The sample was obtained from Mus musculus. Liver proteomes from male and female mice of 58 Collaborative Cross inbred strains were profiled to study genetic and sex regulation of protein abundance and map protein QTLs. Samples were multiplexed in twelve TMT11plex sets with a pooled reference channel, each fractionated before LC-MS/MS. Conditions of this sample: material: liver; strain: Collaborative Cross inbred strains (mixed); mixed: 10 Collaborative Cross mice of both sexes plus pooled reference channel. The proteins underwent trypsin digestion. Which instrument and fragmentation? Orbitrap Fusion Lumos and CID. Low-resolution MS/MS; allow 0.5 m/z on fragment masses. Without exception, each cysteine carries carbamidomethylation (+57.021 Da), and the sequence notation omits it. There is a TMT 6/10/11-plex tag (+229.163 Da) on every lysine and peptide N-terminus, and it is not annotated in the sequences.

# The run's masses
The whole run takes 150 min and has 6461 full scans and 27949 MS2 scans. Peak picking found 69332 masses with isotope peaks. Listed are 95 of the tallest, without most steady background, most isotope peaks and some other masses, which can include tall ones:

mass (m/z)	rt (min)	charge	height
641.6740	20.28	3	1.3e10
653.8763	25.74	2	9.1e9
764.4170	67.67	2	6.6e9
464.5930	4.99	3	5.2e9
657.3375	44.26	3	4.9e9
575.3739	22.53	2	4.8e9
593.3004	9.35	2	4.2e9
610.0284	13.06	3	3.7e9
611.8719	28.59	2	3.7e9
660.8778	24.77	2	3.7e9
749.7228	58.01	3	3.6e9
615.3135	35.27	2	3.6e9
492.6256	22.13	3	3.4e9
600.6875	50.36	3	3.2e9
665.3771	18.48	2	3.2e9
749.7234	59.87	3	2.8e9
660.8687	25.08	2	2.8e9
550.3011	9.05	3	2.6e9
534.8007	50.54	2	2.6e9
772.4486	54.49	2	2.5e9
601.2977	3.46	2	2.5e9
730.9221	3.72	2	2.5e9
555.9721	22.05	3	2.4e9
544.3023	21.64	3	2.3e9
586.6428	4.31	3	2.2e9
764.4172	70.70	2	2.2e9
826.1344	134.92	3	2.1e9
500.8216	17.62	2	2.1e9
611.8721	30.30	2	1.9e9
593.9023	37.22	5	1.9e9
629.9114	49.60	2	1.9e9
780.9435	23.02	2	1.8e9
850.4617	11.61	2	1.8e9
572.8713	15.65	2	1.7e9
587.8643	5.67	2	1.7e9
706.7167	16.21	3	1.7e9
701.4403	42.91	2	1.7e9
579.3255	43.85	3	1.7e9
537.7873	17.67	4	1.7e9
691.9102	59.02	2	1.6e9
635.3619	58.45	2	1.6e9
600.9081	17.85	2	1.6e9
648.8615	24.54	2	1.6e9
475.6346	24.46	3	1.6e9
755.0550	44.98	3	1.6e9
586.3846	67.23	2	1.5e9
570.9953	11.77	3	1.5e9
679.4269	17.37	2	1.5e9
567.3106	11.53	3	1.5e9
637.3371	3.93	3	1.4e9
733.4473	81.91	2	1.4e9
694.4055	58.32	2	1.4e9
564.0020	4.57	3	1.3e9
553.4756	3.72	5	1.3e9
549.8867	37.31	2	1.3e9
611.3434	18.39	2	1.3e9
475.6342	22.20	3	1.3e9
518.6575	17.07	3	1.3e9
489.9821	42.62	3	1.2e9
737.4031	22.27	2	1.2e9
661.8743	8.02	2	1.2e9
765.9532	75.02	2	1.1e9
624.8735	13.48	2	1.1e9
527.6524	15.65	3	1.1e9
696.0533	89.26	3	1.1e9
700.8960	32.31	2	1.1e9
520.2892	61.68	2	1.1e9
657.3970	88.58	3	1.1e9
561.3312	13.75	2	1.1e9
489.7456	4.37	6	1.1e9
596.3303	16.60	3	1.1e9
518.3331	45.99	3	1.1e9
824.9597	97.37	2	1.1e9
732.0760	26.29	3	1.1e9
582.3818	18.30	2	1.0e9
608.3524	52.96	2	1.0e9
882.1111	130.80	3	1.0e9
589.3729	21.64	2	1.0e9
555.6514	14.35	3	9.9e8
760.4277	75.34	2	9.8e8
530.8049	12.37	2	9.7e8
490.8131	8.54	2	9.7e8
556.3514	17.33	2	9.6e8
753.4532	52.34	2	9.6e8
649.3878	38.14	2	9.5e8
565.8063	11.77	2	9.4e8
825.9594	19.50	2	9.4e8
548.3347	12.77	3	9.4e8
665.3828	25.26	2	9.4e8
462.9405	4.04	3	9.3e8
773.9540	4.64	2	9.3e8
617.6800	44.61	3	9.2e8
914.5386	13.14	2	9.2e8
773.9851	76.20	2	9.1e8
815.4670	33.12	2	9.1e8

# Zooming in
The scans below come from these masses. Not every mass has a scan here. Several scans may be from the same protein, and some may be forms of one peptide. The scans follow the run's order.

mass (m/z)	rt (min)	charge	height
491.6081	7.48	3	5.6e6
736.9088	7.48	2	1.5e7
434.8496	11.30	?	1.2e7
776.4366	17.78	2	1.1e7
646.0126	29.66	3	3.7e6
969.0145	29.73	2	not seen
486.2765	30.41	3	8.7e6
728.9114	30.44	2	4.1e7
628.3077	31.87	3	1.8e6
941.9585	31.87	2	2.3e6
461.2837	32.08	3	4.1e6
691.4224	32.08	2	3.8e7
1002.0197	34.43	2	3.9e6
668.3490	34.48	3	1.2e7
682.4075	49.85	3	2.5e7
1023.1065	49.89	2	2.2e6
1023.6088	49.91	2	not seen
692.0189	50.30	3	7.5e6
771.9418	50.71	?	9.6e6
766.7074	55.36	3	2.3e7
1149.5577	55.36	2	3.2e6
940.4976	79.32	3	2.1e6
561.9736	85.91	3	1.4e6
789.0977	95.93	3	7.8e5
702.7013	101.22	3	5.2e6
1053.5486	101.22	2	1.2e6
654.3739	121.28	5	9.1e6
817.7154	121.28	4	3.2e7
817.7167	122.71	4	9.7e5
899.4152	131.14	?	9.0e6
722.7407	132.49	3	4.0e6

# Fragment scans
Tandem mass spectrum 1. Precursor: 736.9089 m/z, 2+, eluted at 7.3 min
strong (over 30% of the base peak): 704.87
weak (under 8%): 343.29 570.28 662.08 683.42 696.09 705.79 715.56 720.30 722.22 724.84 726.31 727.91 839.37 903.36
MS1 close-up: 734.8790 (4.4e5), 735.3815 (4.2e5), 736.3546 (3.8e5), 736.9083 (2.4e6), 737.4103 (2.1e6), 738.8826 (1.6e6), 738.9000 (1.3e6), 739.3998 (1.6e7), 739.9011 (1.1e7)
Marked peaks:
ion	m/z
y(5)	570.28
y(7)	726.31
b(6)	903.36
precursor-H2O(2+)	727.91
Proposed sequence: LQM[Oxidation]EGVPLGQR
Match confidence: fairly high
Source protein: Tetratricopeptide repeat protein 38 (Ttc38, A3KMP2)

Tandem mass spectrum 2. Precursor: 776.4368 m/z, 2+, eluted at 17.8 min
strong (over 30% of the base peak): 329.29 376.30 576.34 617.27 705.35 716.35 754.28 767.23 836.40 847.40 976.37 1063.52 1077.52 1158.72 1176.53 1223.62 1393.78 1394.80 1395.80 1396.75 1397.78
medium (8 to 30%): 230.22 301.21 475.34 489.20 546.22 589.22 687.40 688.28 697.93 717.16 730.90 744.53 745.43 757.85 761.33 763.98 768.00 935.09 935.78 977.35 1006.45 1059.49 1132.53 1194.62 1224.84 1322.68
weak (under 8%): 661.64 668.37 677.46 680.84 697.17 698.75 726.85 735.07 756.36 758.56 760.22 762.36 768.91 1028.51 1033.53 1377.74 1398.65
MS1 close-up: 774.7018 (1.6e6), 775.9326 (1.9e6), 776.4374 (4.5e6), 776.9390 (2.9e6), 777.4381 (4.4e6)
Marked peaks:
ion	m/z
y(1)	376.30
y(2)	475.34
y(3)	576.34
y(4)	705.35
y(5)	836.40
y(7)	1006.45
y(8)	1063.52
y(9)	1223.62
b(1)	329.29
b(2)	489.20
b(3)	546.22
b(4)	617.27
b(5)	716.35
b(6)	847.40
b(7)	976.37
b(8)	1077.52
b(9)	1176.53
y(4)-H2O	687.40
b(8)-H2O	1059.49
a(1)	301.21
a(4)	589.22
y(4)-NH3 or a(5)	688.28
precursor-H2O(2+)	767.23
b(5)+i	717.16
b(7)+i	977.35
Proposed sequence: VCGAVMETVK
Match confidence: high
Source protein: 5-aminolevulinate synthase, non-specific, mitochondrial (Alas1, Q8VC19)

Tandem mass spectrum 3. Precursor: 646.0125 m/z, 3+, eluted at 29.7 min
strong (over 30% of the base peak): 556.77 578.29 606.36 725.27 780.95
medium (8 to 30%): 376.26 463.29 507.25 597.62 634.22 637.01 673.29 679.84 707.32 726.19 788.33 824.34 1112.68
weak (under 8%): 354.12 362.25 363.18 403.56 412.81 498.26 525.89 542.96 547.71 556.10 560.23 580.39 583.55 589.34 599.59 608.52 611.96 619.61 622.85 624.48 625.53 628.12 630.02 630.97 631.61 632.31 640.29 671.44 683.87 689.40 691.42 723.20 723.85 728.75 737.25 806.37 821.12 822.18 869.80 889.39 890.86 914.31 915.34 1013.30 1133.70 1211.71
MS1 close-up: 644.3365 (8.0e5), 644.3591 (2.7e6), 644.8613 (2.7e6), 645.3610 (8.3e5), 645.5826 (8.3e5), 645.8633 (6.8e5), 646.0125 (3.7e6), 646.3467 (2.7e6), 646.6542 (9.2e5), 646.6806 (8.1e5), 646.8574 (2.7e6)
Marked peaks:
ion	m/z
y(1)	376.26
y(2)	463.29
y(3)	578.29
y(4)	725.27
y(5)	824.34
b(6)(2+)	507.25
b(7)	1112.68
b(7)(2+)	556.77
b(8)	1211.71
b(8)(2+)	606.36
b(9)(2+)	679.84
b(11)(2+)	780.95
y(4)-H2O	707.32
b(8)-H2O(2+)	597.62
y(4)+i	726.19
Proposed sequence: YQYNTNVVFDSK
Match confidence: high
Source protein: Vascular non-inflammatory molecule 3 (Vnn3, Q9QZ25)

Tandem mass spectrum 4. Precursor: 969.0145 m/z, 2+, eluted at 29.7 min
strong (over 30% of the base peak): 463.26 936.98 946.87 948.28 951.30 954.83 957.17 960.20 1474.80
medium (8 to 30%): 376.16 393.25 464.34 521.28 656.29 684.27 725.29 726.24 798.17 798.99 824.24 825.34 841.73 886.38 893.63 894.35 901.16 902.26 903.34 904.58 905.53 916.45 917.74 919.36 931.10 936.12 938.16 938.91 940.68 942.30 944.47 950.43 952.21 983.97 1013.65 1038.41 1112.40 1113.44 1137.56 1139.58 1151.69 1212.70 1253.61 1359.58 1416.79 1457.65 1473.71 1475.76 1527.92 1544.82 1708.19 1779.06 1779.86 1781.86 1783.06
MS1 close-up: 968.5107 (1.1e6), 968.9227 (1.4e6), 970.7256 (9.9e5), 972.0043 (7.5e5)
Compared with scan 3, this peptide measures about 1.00 Da heavier. The peaks in common include that scan's y(1), y(2), y(4) and y(5).
Marked peaks:
ion	m/z
y(1)	376.16
y(2)	463.26
y(4)	725.29
y(5)	824.24
y(7)	1038.41
y(8)	1139.58
y(9)	1253.61
y(10)	1416.79
y(11)	1544.82
b(1)	393.25
b(2)	521.28
b(3)	684.27
b(4)	798.17
b(7)	1113.44
b(8)	1212.70
b(9)	1359.58
b(10)	1474.80
b(10)-NH3	1457.65
a(3)	656.29
precursor-H2O(2+)	960.20
y(2)+i	464.34
y(4)+i	726.24
b(10)+i	1475.76
Proposed sequence: YQYNTN[Deamidated]VVFDSK
Match confidence: fairly high
Source protein: Vascular non-inflammatory molecule 3 (Vnn3, Q9QZ25)

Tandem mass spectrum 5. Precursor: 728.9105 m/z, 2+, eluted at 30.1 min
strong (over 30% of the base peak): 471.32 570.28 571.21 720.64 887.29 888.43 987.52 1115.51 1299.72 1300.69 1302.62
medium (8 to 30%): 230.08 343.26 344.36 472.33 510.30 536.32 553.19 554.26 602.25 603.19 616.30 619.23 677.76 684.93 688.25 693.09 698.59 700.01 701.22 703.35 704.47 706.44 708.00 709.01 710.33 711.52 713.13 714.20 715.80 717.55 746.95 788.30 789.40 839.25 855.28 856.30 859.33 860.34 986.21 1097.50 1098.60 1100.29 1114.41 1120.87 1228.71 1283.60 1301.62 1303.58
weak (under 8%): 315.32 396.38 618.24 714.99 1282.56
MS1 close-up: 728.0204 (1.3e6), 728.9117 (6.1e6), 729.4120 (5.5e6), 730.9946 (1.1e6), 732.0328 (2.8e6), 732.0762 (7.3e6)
Marked peaks:
ion	m/z
y(5)	570.28
y(8)	855.28
y(9)	986.21
y(10)	1114.41
b(1)	343.26
b(2)	471.32
b(3)	602.25
b(5)	788.30
b(6)	887.29
b(8)	1097.50
b(10)	1282.56
y(5)-NH3	553.19
a(1)	315.32
a(4)	703.35
precursor-NH3(2+)	720.64
Proposed sequence: LQMEGVPLGQR
Match confidence: high
Source protein: Tetratricopeptide repeat protein 38 (Ttc38, A3KMP2)

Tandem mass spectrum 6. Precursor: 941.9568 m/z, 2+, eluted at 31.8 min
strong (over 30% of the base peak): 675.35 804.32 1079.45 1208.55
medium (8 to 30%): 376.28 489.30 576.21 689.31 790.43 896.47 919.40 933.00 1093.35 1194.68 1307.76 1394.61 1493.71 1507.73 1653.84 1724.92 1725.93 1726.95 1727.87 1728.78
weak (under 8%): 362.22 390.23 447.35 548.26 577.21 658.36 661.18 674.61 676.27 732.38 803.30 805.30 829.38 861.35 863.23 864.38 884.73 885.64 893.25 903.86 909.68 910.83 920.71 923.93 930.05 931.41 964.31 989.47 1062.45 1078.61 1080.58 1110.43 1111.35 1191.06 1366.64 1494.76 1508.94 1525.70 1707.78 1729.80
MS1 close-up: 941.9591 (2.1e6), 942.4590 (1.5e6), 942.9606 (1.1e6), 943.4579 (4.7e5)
Marked peaks:
ion	m/z
y(1)	376.28
y(2)	489.30
y(3)	675.35
y(4)	790.43
y(5)	919.40
y(6)	1079.45
y(7)	1194.68
y(8)	1307.76
y(10)	1493.71
b(1)	390.23
b(3)	576.21
b(4)	689.31
b(5)	804.32
b(6)	964.31
b(7)	1093.35
b(8)	1208.55
b(9)	1394.61
b(10)	1507.73
y(3)-NH3	658.36
y(6)-NH3	1062.45
a(1)	362.22
a(3)	548.26
a(4)	661.18
a(9)	1366.64
precursor-H2O(2+)	933.00
b(3)+i	577.21
y(3)+i	676.27
b(5)+i	805.30
y(6)+i	1080.58
y(10)+i	1494.76
Proposed sequence: CGEIDCEDWIK
Match confidence: high
Source protein: Bifunctional glutamate/proline--tRNA ligase (Eprs1, Q8CGC7)

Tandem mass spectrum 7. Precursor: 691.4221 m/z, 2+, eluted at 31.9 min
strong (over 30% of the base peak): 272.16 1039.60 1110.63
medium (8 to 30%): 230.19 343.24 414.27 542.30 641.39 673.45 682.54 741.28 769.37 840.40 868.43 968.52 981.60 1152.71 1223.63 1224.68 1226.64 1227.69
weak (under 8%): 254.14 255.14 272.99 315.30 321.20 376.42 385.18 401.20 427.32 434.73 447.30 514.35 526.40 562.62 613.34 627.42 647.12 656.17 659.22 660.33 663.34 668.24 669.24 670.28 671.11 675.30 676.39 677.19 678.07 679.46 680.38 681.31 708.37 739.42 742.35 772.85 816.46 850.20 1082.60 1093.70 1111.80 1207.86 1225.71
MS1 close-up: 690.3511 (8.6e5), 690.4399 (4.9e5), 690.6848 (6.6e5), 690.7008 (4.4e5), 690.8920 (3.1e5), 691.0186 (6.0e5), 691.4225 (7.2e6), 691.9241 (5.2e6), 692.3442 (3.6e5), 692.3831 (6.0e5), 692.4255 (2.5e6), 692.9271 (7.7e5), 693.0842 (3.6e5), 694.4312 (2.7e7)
Marked peaks:
ion	m/z
y(2)	272.16
y(3)	401.20
y(6)	741.28
y(7)	840.40
y(8)	968.52
y(9)	1039.60
b(1)	343.24
b(2)	414.27
b(3)	542.30
b(4)	641.39
b(5)	769.37
b(6)	868.43
b(7)	981.60
b(8)	1110.63
y(2)-H2O	254.14
y(2)-NH3	255.14
b(8)-NH3	1093.70
a(1)	315.30
a(8)	1082.60
precursor-H2O(2+)	682.54
y(6)+i	742.35
b(8)+i	1111.80
Proposed sequence: LAQVQVLEPR
Match confidence: high
Source protein: Peroxisomal ATPase PEX6 (Pex6, Q99LC9)

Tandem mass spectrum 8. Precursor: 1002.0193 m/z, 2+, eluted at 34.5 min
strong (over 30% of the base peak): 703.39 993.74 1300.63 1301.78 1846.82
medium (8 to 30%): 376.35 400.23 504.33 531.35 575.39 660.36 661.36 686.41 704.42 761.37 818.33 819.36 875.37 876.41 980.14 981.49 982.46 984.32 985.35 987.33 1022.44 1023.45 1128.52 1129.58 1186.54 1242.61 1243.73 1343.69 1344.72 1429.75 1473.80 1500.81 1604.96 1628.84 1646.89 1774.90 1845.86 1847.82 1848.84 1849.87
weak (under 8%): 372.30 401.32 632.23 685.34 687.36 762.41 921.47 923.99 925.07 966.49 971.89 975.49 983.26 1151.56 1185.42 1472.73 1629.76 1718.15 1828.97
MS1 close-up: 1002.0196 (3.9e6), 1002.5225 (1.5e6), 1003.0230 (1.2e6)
Marked peaks:
ion	m/z
y(1)	376.35
y(2)	504.33
y(3)	575.39
y(4)	703.39
y(5)	818.33
y(6)	981.49
y(7)	1128.52
y(8)	1242.61
y(9)	1343.69
y(10)	1472.73
b(2)	400.23
b(3)	531.35
b(4)	660.36
b(5)	761.37
b(6)	875.37
b(7)	1022.44
b(9)	1300.63
y(4)-H2O	685.34
y(4)-NH3	686.41
a(2)	372.30
a(4)	632.23
b(2)+i	401.32
b(4)+i	661.36
y(4)-NH3+i	687.36
y(4)+i	704.42
y(5)+i	819.36
y(6)+i	982.46
Proposed sequence: GLMETNFYDQAQK
Match confidence: high
Source protein: Tetratricopeptide repeat protein 38 (Ttc38, A3KMP2)

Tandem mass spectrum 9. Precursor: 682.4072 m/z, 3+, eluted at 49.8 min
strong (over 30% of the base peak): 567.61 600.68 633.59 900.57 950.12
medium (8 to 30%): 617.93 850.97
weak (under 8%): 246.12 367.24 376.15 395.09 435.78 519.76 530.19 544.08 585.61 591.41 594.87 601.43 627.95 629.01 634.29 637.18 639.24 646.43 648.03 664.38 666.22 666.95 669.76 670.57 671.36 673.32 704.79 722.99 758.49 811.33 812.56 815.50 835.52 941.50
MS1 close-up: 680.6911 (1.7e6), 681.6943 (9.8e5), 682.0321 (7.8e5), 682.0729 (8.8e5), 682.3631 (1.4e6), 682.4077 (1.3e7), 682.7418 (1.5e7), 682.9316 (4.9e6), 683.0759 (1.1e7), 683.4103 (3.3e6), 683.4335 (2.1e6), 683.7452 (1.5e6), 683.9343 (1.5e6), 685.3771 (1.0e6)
Marked peaks:
ion	m/z
y(2)	246.12
y(8)	811.33
b(10)(2+)	617.93
b(12)(2+)	722.99
b(13)(2+)	758.49
b(14)(2+)	815.50
b(15)(2+)	850.97
b(16)(2+)	900.57
b(17)(2+)	950.12
Proposed sequence: ATLAQRPAPVPLANAVVQ
Match confidence: high
Source protein: MYG1 exonuclease (Myg1, Q9JK81)

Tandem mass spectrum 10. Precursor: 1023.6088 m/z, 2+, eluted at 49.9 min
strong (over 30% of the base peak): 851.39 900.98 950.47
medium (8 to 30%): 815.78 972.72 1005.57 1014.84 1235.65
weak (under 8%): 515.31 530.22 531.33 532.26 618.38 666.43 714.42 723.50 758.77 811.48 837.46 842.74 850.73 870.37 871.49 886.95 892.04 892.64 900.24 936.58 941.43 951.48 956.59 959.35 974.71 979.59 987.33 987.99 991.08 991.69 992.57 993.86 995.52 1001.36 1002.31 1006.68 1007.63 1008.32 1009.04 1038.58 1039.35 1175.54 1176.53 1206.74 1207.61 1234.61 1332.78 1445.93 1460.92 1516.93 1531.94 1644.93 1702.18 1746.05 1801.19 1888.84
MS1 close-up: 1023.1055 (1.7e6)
Compared with scan 9, this peptide measures about 1.00 Da heavier. Shared peaks include scan 9's b(14)(2+), b(15)(2+), b(16)(2+) and y(8).
Marked peaks:
ion	m/z
y(5)	530.22
y(7)	714.42
y(8)	811.48
y(10)	1007.63
y(13)(2+)	666.43
y(14)	1460.92
y(15)	1531.94
y(16)	1644.93
y(17)	1746.05
b(3)	515.31
b(10)	1235.65
b(11)	1332.78
b(12)	1445.93
b(13)	1516.93
b(14)(2+)	815.78
b(15)	1702.18
b(15)(2+)	851.39
b(16)	1801.19
b(16)(2+)	900.98
b(7)-H2O or b(17)(2+)	950.47
precursor-H2O(2+)	1014.84
Proposed sequence: ATLAQ[Deamidated]RPAPVPLANAVVQ
Match confidence: fairly high
Source protein: MYG1 exonuclease (Myg1, Q9JK81)

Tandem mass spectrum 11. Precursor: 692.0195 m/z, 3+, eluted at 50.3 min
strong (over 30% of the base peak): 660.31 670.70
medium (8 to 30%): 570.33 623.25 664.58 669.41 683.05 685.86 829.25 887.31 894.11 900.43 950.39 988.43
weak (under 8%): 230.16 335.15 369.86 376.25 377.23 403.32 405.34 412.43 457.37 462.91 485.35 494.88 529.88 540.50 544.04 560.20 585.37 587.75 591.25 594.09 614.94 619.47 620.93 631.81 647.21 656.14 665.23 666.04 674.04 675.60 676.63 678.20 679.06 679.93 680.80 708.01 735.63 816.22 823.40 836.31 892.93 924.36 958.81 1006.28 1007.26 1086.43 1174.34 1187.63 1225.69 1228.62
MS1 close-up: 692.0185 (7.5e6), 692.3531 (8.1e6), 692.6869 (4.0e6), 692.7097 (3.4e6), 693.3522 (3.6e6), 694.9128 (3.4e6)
Marked peaks:
ion	m/z
y(3)	403.32
y(6)	816.22
y(7)	887.31
y(8)	988.43
y(8)(2+)	494.88
y(9)	1174.34
y(9)(2+)	587.75
y(10)(2+)	623.25
b(2)	457.37
b(3)	570.33
b(5)	829.25
b(6)	900.43
b(7)	1086.43
b(8)	1187.63
b(13)(2+)	892.93
b(14)(2+)	950.39
b(4) or y(5)	669.41
Proposed sequence: NLIVCAWTAM[Oxidation]EHIDR
Match confidence: high
Source protein: Phytanoyl-CoA dioxygenase, peroxisomal (Phyh, O35386)

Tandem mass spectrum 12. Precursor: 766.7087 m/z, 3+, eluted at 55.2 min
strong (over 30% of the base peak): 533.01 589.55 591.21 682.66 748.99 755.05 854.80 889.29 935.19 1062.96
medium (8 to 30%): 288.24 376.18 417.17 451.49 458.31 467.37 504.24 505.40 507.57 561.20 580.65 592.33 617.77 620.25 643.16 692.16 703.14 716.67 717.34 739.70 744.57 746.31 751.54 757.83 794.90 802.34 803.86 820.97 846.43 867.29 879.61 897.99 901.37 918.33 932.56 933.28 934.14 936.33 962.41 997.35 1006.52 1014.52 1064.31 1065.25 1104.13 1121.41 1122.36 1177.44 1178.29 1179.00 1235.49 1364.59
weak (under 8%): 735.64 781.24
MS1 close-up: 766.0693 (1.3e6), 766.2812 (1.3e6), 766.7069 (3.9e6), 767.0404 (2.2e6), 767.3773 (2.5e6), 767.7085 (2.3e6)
Marked peaks:
ion	m/z
y(2)	288.24
y(3)	417.17
y(4)	504.24
y(5)	591.21
y(6)	692.16
y(8)	935.19
y(9)	1121.41
y(9)(2+)	561.20
y(10)(2+)	617.77
b(6)	933.28
b(7)	1064.31
b(8)	1177.44
b(8)(2+)	589.55
b(9)(2+)	682.66
b(10)(2+)	739.70
b(11)(2+)	803.86
b(13)(2+)	897.99
b(16)(2+)	1062.96
y(7)-H2O	802.34
b(11)-H2O(2+)	794.90
y(14)(2+) or b(12)(2+)	854.80
y(5)+i	592.33
y(8)+i	936.33
b(7)+i	1065.25
b(8)+i	1178.29
Proposed sequence: LCSNTQMLWDQTSSEIR
Match confidence: high
Source protein: Retinol dehydrogenase 16 (Rdh16, O54909)

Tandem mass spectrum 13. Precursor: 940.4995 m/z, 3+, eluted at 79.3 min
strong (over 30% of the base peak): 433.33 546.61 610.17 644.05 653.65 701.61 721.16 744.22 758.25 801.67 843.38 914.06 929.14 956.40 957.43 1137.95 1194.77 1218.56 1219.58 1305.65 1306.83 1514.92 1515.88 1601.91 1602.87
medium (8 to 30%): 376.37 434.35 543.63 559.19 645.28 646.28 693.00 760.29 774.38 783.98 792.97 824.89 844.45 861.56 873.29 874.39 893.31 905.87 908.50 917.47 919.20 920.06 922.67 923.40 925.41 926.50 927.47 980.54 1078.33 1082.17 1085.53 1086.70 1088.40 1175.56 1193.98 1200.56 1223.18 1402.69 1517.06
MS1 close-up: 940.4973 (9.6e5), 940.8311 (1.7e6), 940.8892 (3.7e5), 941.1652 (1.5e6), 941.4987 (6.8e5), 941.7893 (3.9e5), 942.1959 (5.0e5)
Marked peaks:
ion	m/z
y(1)	376.37
y(2)	433.33
y(3)	546.61
y(5)	774.38
y(6)	861.56
y(9)	1218.56
y(10)	1305.65
b(6)	744.22
b(7)	843.38
b(8)	956.40
b(9)	1085.53
b(11)(2+)	644.05
b(12)(2+)	701.61
b(13)	1514.92
b(13)(2+)	758.25
b(14)	1601.91
b(14)(2+)	801.67
b(20)(2+)	1137.95
b(21)(2+)	1193.98
y(9)-H2O	1200.56
y(15)-H2O(2+)	923.40
y(18)(2+) or b(19)(2+)	1088.40
y(2)+i	434.35
b(7)+i	844.45
b(8)+i	957.43
y(9)+i	1219.58
b(14)+i	1602.87
Proposed sequence: AAGDTVVIENSDISPEMSEVIGK
Match confidence: high
Source protein: a variant or close relative of Kinectin (Ktn1, Q61595)

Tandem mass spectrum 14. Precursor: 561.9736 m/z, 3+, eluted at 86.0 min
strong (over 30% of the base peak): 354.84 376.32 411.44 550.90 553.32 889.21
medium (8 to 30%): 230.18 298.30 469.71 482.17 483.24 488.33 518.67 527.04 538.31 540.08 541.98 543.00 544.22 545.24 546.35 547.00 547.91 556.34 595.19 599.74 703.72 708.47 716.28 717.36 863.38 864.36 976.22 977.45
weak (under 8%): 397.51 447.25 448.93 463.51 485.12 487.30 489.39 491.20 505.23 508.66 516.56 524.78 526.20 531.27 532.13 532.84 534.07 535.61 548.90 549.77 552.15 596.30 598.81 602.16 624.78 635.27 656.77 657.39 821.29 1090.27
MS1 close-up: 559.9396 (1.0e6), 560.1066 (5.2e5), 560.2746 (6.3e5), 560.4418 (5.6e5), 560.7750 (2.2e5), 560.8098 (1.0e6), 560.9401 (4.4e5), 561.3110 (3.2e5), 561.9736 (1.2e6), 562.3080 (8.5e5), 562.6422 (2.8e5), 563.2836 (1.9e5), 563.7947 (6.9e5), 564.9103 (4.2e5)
Marked peaks:
ion	m/z
y(4)	487.30
y(5)	602.16
y(6)	716.28
y(7)	863.38
b(2)	482.17
b(3)	595.19
b(3)(2+)	298.30
b(4)	708.47
b(4)(2+)	354.84
b(5)	821.29
b(5)(2+)	411.44
b(7)(2+)	541.98
b(8)(2+)	599.74
b(10)(2+)	703.72
Proposed sequence: DHILLFNDAHFL
Match confidence: high
Source protein: Tetratricopeptide repeat protein 38 (Ttc38, A3KMP2)

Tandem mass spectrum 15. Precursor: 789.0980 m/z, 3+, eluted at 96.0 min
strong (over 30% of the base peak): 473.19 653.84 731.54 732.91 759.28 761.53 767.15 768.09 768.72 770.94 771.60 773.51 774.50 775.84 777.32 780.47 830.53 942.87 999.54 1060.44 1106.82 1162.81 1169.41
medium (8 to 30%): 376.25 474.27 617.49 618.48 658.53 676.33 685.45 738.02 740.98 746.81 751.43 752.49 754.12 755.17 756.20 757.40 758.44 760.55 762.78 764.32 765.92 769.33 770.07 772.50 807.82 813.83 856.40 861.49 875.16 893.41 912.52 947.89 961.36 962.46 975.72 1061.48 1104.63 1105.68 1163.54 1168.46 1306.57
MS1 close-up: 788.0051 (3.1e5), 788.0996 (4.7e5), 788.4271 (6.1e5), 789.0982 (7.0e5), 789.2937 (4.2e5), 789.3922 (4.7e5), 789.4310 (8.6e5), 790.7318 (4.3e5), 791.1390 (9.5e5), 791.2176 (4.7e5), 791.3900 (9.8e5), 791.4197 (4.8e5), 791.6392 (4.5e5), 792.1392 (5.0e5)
Marked peaks:
ion	m/z
y(7)	751.43
y(7)(2+)	376.25
y(11)	1168.46
y(12)(2+)	653.84
y(14)(2+)	768.72
b(5)	731.54
b(6)	830.53
b(8)	1060.44
b(11)(2+)	685.45
b(13)(2+)	807.82
b(15)(2+)	893.41
b(16)(2+)	942.87
a(3)	473.19
b(11)-H2O(2+) or y(6)-H2O	676.33
y(18)(2+) or b(7)	961.36
b(8)+i	1061.48
Proposed sequence: TIGVMVMVHGDNMGLVLPPR
Match confidence: fairly high
Source protein: Bifunctional glutamate/proline--tRNA ligase (Eprs1, Q8CGC7)

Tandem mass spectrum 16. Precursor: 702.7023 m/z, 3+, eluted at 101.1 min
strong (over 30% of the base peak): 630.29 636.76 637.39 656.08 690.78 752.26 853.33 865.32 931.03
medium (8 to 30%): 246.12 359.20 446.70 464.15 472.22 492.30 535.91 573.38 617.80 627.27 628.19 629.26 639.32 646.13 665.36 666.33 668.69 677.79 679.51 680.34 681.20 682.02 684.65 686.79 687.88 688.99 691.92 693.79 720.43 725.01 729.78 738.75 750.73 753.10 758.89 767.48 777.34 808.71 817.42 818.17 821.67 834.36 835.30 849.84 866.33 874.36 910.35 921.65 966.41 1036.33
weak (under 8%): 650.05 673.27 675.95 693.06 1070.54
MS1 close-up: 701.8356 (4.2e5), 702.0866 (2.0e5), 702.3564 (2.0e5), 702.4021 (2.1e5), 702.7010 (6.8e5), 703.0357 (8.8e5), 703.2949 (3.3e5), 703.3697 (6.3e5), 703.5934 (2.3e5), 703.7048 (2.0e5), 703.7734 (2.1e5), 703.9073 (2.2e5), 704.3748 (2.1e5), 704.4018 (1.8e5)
Marked peaks:
ion	m/z
y(2)	246.12
y(3)	359.20
y(4)	472.22
y(5)	573.38
y(6)	630.29
y(7)	777.34
y(8)	834.36
y(10)	1036.33
y(12)(2+)	627.27
y(13)(2+)	677.79
b(2)	492.30
b(3)	639.32
b(4)	752.26
b(5)	853.33
b(6)	910.35
b(7)	1070.54
b(9)(2+)	636.76
b(10)(2+)	665.36
b(11)(2+)	738.75
b(12)(2+)	767.48
b(14)(2+)	874.36
b(15)(2+)	931.03
b(16)(2+)	966.41
b(10)-H2O(2+)	656.08
b(14)-H2O(2+)	865.32
a(2)	464.15
b(4)+i	753.10
y(8)+i	835.30
Proposed sequence: YVFITGCDSGFGTLLAR
Match confidence: high
Source protein: Retinol dehydrogenase 16 (Rdh16, O54909)

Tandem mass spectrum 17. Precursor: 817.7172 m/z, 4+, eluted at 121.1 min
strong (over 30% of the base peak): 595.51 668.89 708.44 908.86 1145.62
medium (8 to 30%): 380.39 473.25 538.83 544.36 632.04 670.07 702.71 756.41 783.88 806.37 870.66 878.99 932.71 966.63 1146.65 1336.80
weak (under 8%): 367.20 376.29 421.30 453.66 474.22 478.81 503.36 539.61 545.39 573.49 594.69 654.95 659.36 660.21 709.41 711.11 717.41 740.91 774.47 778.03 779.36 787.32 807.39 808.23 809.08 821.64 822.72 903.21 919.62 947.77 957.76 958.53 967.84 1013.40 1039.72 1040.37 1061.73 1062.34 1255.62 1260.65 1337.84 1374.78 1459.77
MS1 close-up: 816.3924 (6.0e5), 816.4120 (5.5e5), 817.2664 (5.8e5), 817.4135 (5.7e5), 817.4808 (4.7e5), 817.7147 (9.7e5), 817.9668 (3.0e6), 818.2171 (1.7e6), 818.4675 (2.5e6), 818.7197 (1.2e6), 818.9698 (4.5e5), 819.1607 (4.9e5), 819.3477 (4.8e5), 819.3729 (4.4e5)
Marked peaks:
ion	m/z
y(1)	376.29
y(2)	473.25
y(3)	544.36
y(4)	659.36
y(5)	806.37
y(6)	919.62
y(8)	1145.62
y(8)(2+)	573.49
y(9)	1260.65
y(10)	1374.78
y(11)(2+)	756.41
y(15)(2+)	966.63
b(3)(2+)	380.39
b(5)(2+)	503.36
b(6)(2+)	538.83
b(7)(2+)	595.51
b(8)	1336.80
b(8)(2+)	668.89
b(9)(2+)	717.41
b(11)(2+)	822.72
b(12)(2+)	878.99
b(13)(2+)	947.77
b(13)(3+)	632.04
b(15)(3+)	708.44
b(17)(3+)	783.88
b(20)(3+)	908.86
b(21)(3+)	932.71
b(15)-H2O(3+) or b(15)-NH3(3+)	702.71
y(2)+i	474.22
y(3)+i	545.39
y(5)+i	807.39
y(8)+i	1146.65
b(8)+i	1337.84
Proposed sequence: KGDFVALFPPLIHNDPEIFDAPK
Match confidence: high
Source protein: Cytochrome P450 7B1 (Cyp7b1, Q60991)

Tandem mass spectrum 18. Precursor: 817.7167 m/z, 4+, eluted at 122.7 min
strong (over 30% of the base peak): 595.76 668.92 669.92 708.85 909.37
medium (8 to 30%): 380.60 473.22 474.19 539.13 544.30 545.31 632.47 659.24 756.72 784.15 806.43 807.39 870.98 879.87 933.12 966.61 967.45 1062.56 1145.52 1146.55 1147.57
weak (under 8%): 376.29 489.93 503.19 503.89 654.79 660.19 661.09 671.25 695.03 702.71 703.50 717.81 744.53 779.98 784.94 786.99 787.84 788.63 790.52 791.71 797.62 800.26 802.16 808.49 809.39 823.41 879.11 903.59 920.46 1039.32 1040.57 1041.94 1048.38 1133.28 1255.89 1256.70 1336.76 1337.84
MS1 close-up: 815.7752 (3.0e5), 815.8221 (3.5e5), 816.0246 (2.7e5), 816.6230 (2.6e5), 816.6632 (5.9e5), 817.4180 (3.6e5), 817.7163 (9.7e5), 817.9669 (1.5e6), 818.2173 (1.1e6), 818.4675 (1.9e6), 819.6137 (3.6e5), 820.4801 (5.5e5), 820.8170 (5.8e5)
The same precursor as scan 17, but 2 min later. The peaks in common include that scan's y(1), y(2), y(3), y(4), y(5), y(8), y(11)(2+) and y(15)(2+).
Marked peaks:
ion	m/z
y(1)	376.29
y(2)	473.22
y(3)	544.30
y(4)	659.24
y(5)	806.43
y(8)	1145.52
y(11)(2+)	756.72
y(15)(2+)	966.61
b(3)(2+)	380.60
b(5)(2+)	503.19
b(6)(2+)	539.13
b(7)(2+)	595.76
b(8)	1336.76
b(8)(2+)	668.92
b(12)(2+)	879.11
b(14)(3+)	669.92
b(15)(2+)	1062.56
b(15)(3+) or b(9)-H2O(2+)	708.85
y(2)+i	474.19
y(4)+i	660.19
y(5)+i	807.39
Proposed sequence: KGDFVALFPPLIHNDPEIFDAPK
Match confidence: high
Source protein: Cytochrome P450 7B1 (Cyp7b1, Q60991)

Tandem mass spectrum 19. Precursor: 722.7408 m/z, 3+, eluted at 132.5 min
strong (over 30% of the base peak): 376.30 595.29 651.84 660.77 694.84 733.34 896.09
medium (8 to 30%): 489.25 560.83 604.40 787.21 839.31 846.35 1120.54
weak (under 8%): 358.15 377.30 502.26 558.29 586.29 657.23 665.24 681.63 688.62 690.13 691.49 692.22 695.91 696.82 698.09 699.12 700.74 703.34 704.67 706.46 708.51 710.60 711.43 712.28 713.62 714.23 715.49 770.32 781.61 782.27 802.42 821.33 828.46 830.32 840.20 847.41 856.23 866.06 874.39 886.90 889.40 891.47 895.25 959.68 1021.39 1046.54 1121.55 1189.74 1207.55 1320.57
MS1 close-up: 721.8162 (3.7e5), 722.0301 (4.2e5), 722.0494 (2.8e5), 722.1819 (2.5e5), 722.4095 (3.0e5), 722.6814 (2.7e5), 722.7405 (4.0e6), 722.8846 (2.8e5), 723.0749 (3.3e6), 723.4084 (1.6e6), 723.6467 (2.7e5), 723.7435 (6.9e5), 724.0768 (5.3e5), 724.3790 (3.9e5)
Marked peaks:
ion	m/z
y(1)	376.30
y(2)	489.25
y(4)	733.34
y(5)	846.35
y(6)	959.68
y(7)	1046.54
b(5)	787.21
b(6)	874.39
b(7)	1021.39
b(8)	1120.54
b(8)(2+)	560.83
b(9)	1207.55
b(10)	1320.57
b(10)(2+)	660.77
b(13)(2+)	839.31
b(14)(2+)	896.09
y(3)-H2O	586.29
y(5)-H2O	828.46
b(5)-NH3	770.32
b(9)-H2O(2+)	595.29
b(10)-H2O(2+)	651.84
y(3) or b(9)(2+)	604.40
y(1)+i	377.30
y(5)+i	847.41
b(8)+i	1121.55
Proposed sequence: QSDQVSFVSLIEDLK
Match confidence: high
Source protein: Kinectin (Ktn1, Q61595)

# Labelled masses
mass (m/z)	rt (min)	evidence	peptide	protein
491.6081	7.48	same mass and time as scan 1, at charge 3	LQM[Oxidation]EGVPLGQR	Ttc38
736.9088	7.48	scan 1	LQM[Oxidation]EGVPLGQR	Ttc38
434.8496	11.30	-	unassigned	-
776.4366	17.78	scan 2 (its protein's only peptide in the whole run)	VCGAVMETVK	Alas1 (rests on one peptide)
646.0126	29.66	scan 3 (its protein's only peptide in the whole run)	YQYNTNVVFDSK	Vnn3 (rests on one peptide)
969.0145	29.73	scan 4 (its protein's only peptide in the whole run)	YQYNTN[Deamidated]VVFDSK	Vnn3 (rests on one peptide)
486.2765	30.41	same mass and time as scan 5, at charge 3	LQMEGVPLGQR	Ttc38
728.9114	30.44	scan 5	LQMEGVPLGQR	Ttc38
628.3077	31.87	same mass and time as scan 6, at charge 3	CGEIDCEDWIK	Eprs1
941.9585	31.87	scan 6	CGEIDCEDWIK	Eprs1
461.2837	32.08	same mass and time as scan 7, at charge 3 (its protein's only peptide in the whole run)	LAQVQVLEPR	Pex6 (rests on one peptide)
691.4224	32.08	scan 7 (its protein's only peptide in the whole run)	LAQVQVLEPR	Pex6 (rests on one peptide)
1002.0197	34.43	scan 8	GLMETNFYDQAQK	Ttc38
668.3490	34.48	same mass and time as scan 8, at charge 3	GLMETNFYDQAQK	Ttc38
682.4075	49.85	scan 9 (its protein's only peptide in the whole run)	ATLAQRPAPVPLANAVVQ	Myg1 (rests on one peptide)
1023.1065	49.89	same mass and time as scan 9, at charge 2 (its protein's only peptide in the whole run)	ATLAQRPAPVPLANAVVQ	Myg1 (rests on one peptide)
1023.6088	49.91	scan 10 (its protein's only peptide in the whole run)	ATLAQ[Deamidated]RPAPVPLANAVVQ	Myg1 (rests on one peptide)
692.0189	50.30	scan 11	NLIVCAWTAM[Oxidation]EHIDR	Phyh
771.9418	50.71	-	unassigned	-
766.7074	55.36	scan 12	LCSNTQMLWDQTSSEIR	Rdh16
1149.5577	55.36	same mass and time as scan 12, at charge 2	LCSNTQMLWDQTSSEIR	Rdh16
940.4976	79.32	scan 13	AAGDTVVIENSDISPEMSEVIGK	a variant or close relative of Ktn1
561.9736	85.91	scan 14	DHILLFNDAHFL	Ttc38
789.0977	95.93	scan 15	TIGVMVMVHGDNMGLVLPPR	Eprs1
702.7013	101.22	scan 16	YVFITGCDSGFGTLLAR	Rdh16
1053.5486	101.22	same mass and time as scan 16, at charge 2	YVFITGCDSGFGTLLAR	Rdh16
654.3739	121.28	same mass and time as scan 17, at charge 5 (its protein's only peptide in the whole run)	KGDFVALFPPLIHNDPEIFDAPK	Cyp7b1 (rests on one peptide)
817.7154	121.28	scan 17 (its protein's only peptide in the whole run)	KGDFVALFPPLIHNDPEIFDAPK	Cyp7b1 (rests on one peptide)
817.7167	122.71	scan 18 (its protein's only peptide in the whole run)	KGDFVALFPPLIHNDPEIFDAPK	Cyp7b1 (rests on one peptide)
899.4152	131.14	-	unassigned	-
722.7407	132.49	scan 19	QSDQVSFVSLIEDLK	Ktn1

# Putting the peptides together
- Scans 1, 5, 8 and 14: 3 peptides of Tetratricopeptide repeat protein 38 (Ttc38, A3KMP2). These scans cover residues 185-197, 298-308 and 322-333 of its 465 residues.
- Scans 6 and 15: 2 peptides of Bifunctional glutamate/proline--tRNA ligase (Eprs1, Q8CGC7). These scans cover residues 1279-1298 and 1448-1458 of its 1512 residues.
- Scans 12 and 16: 2 peptides of Retinol dehydrogenase 16 (Rdh16, O54909). These scans cover residues 31-47 and 219-235 of its 317 residues.
- Scans 13 and 19: 2 peptides of Kinectin (Ktn1, Q61595) or of its close relatives.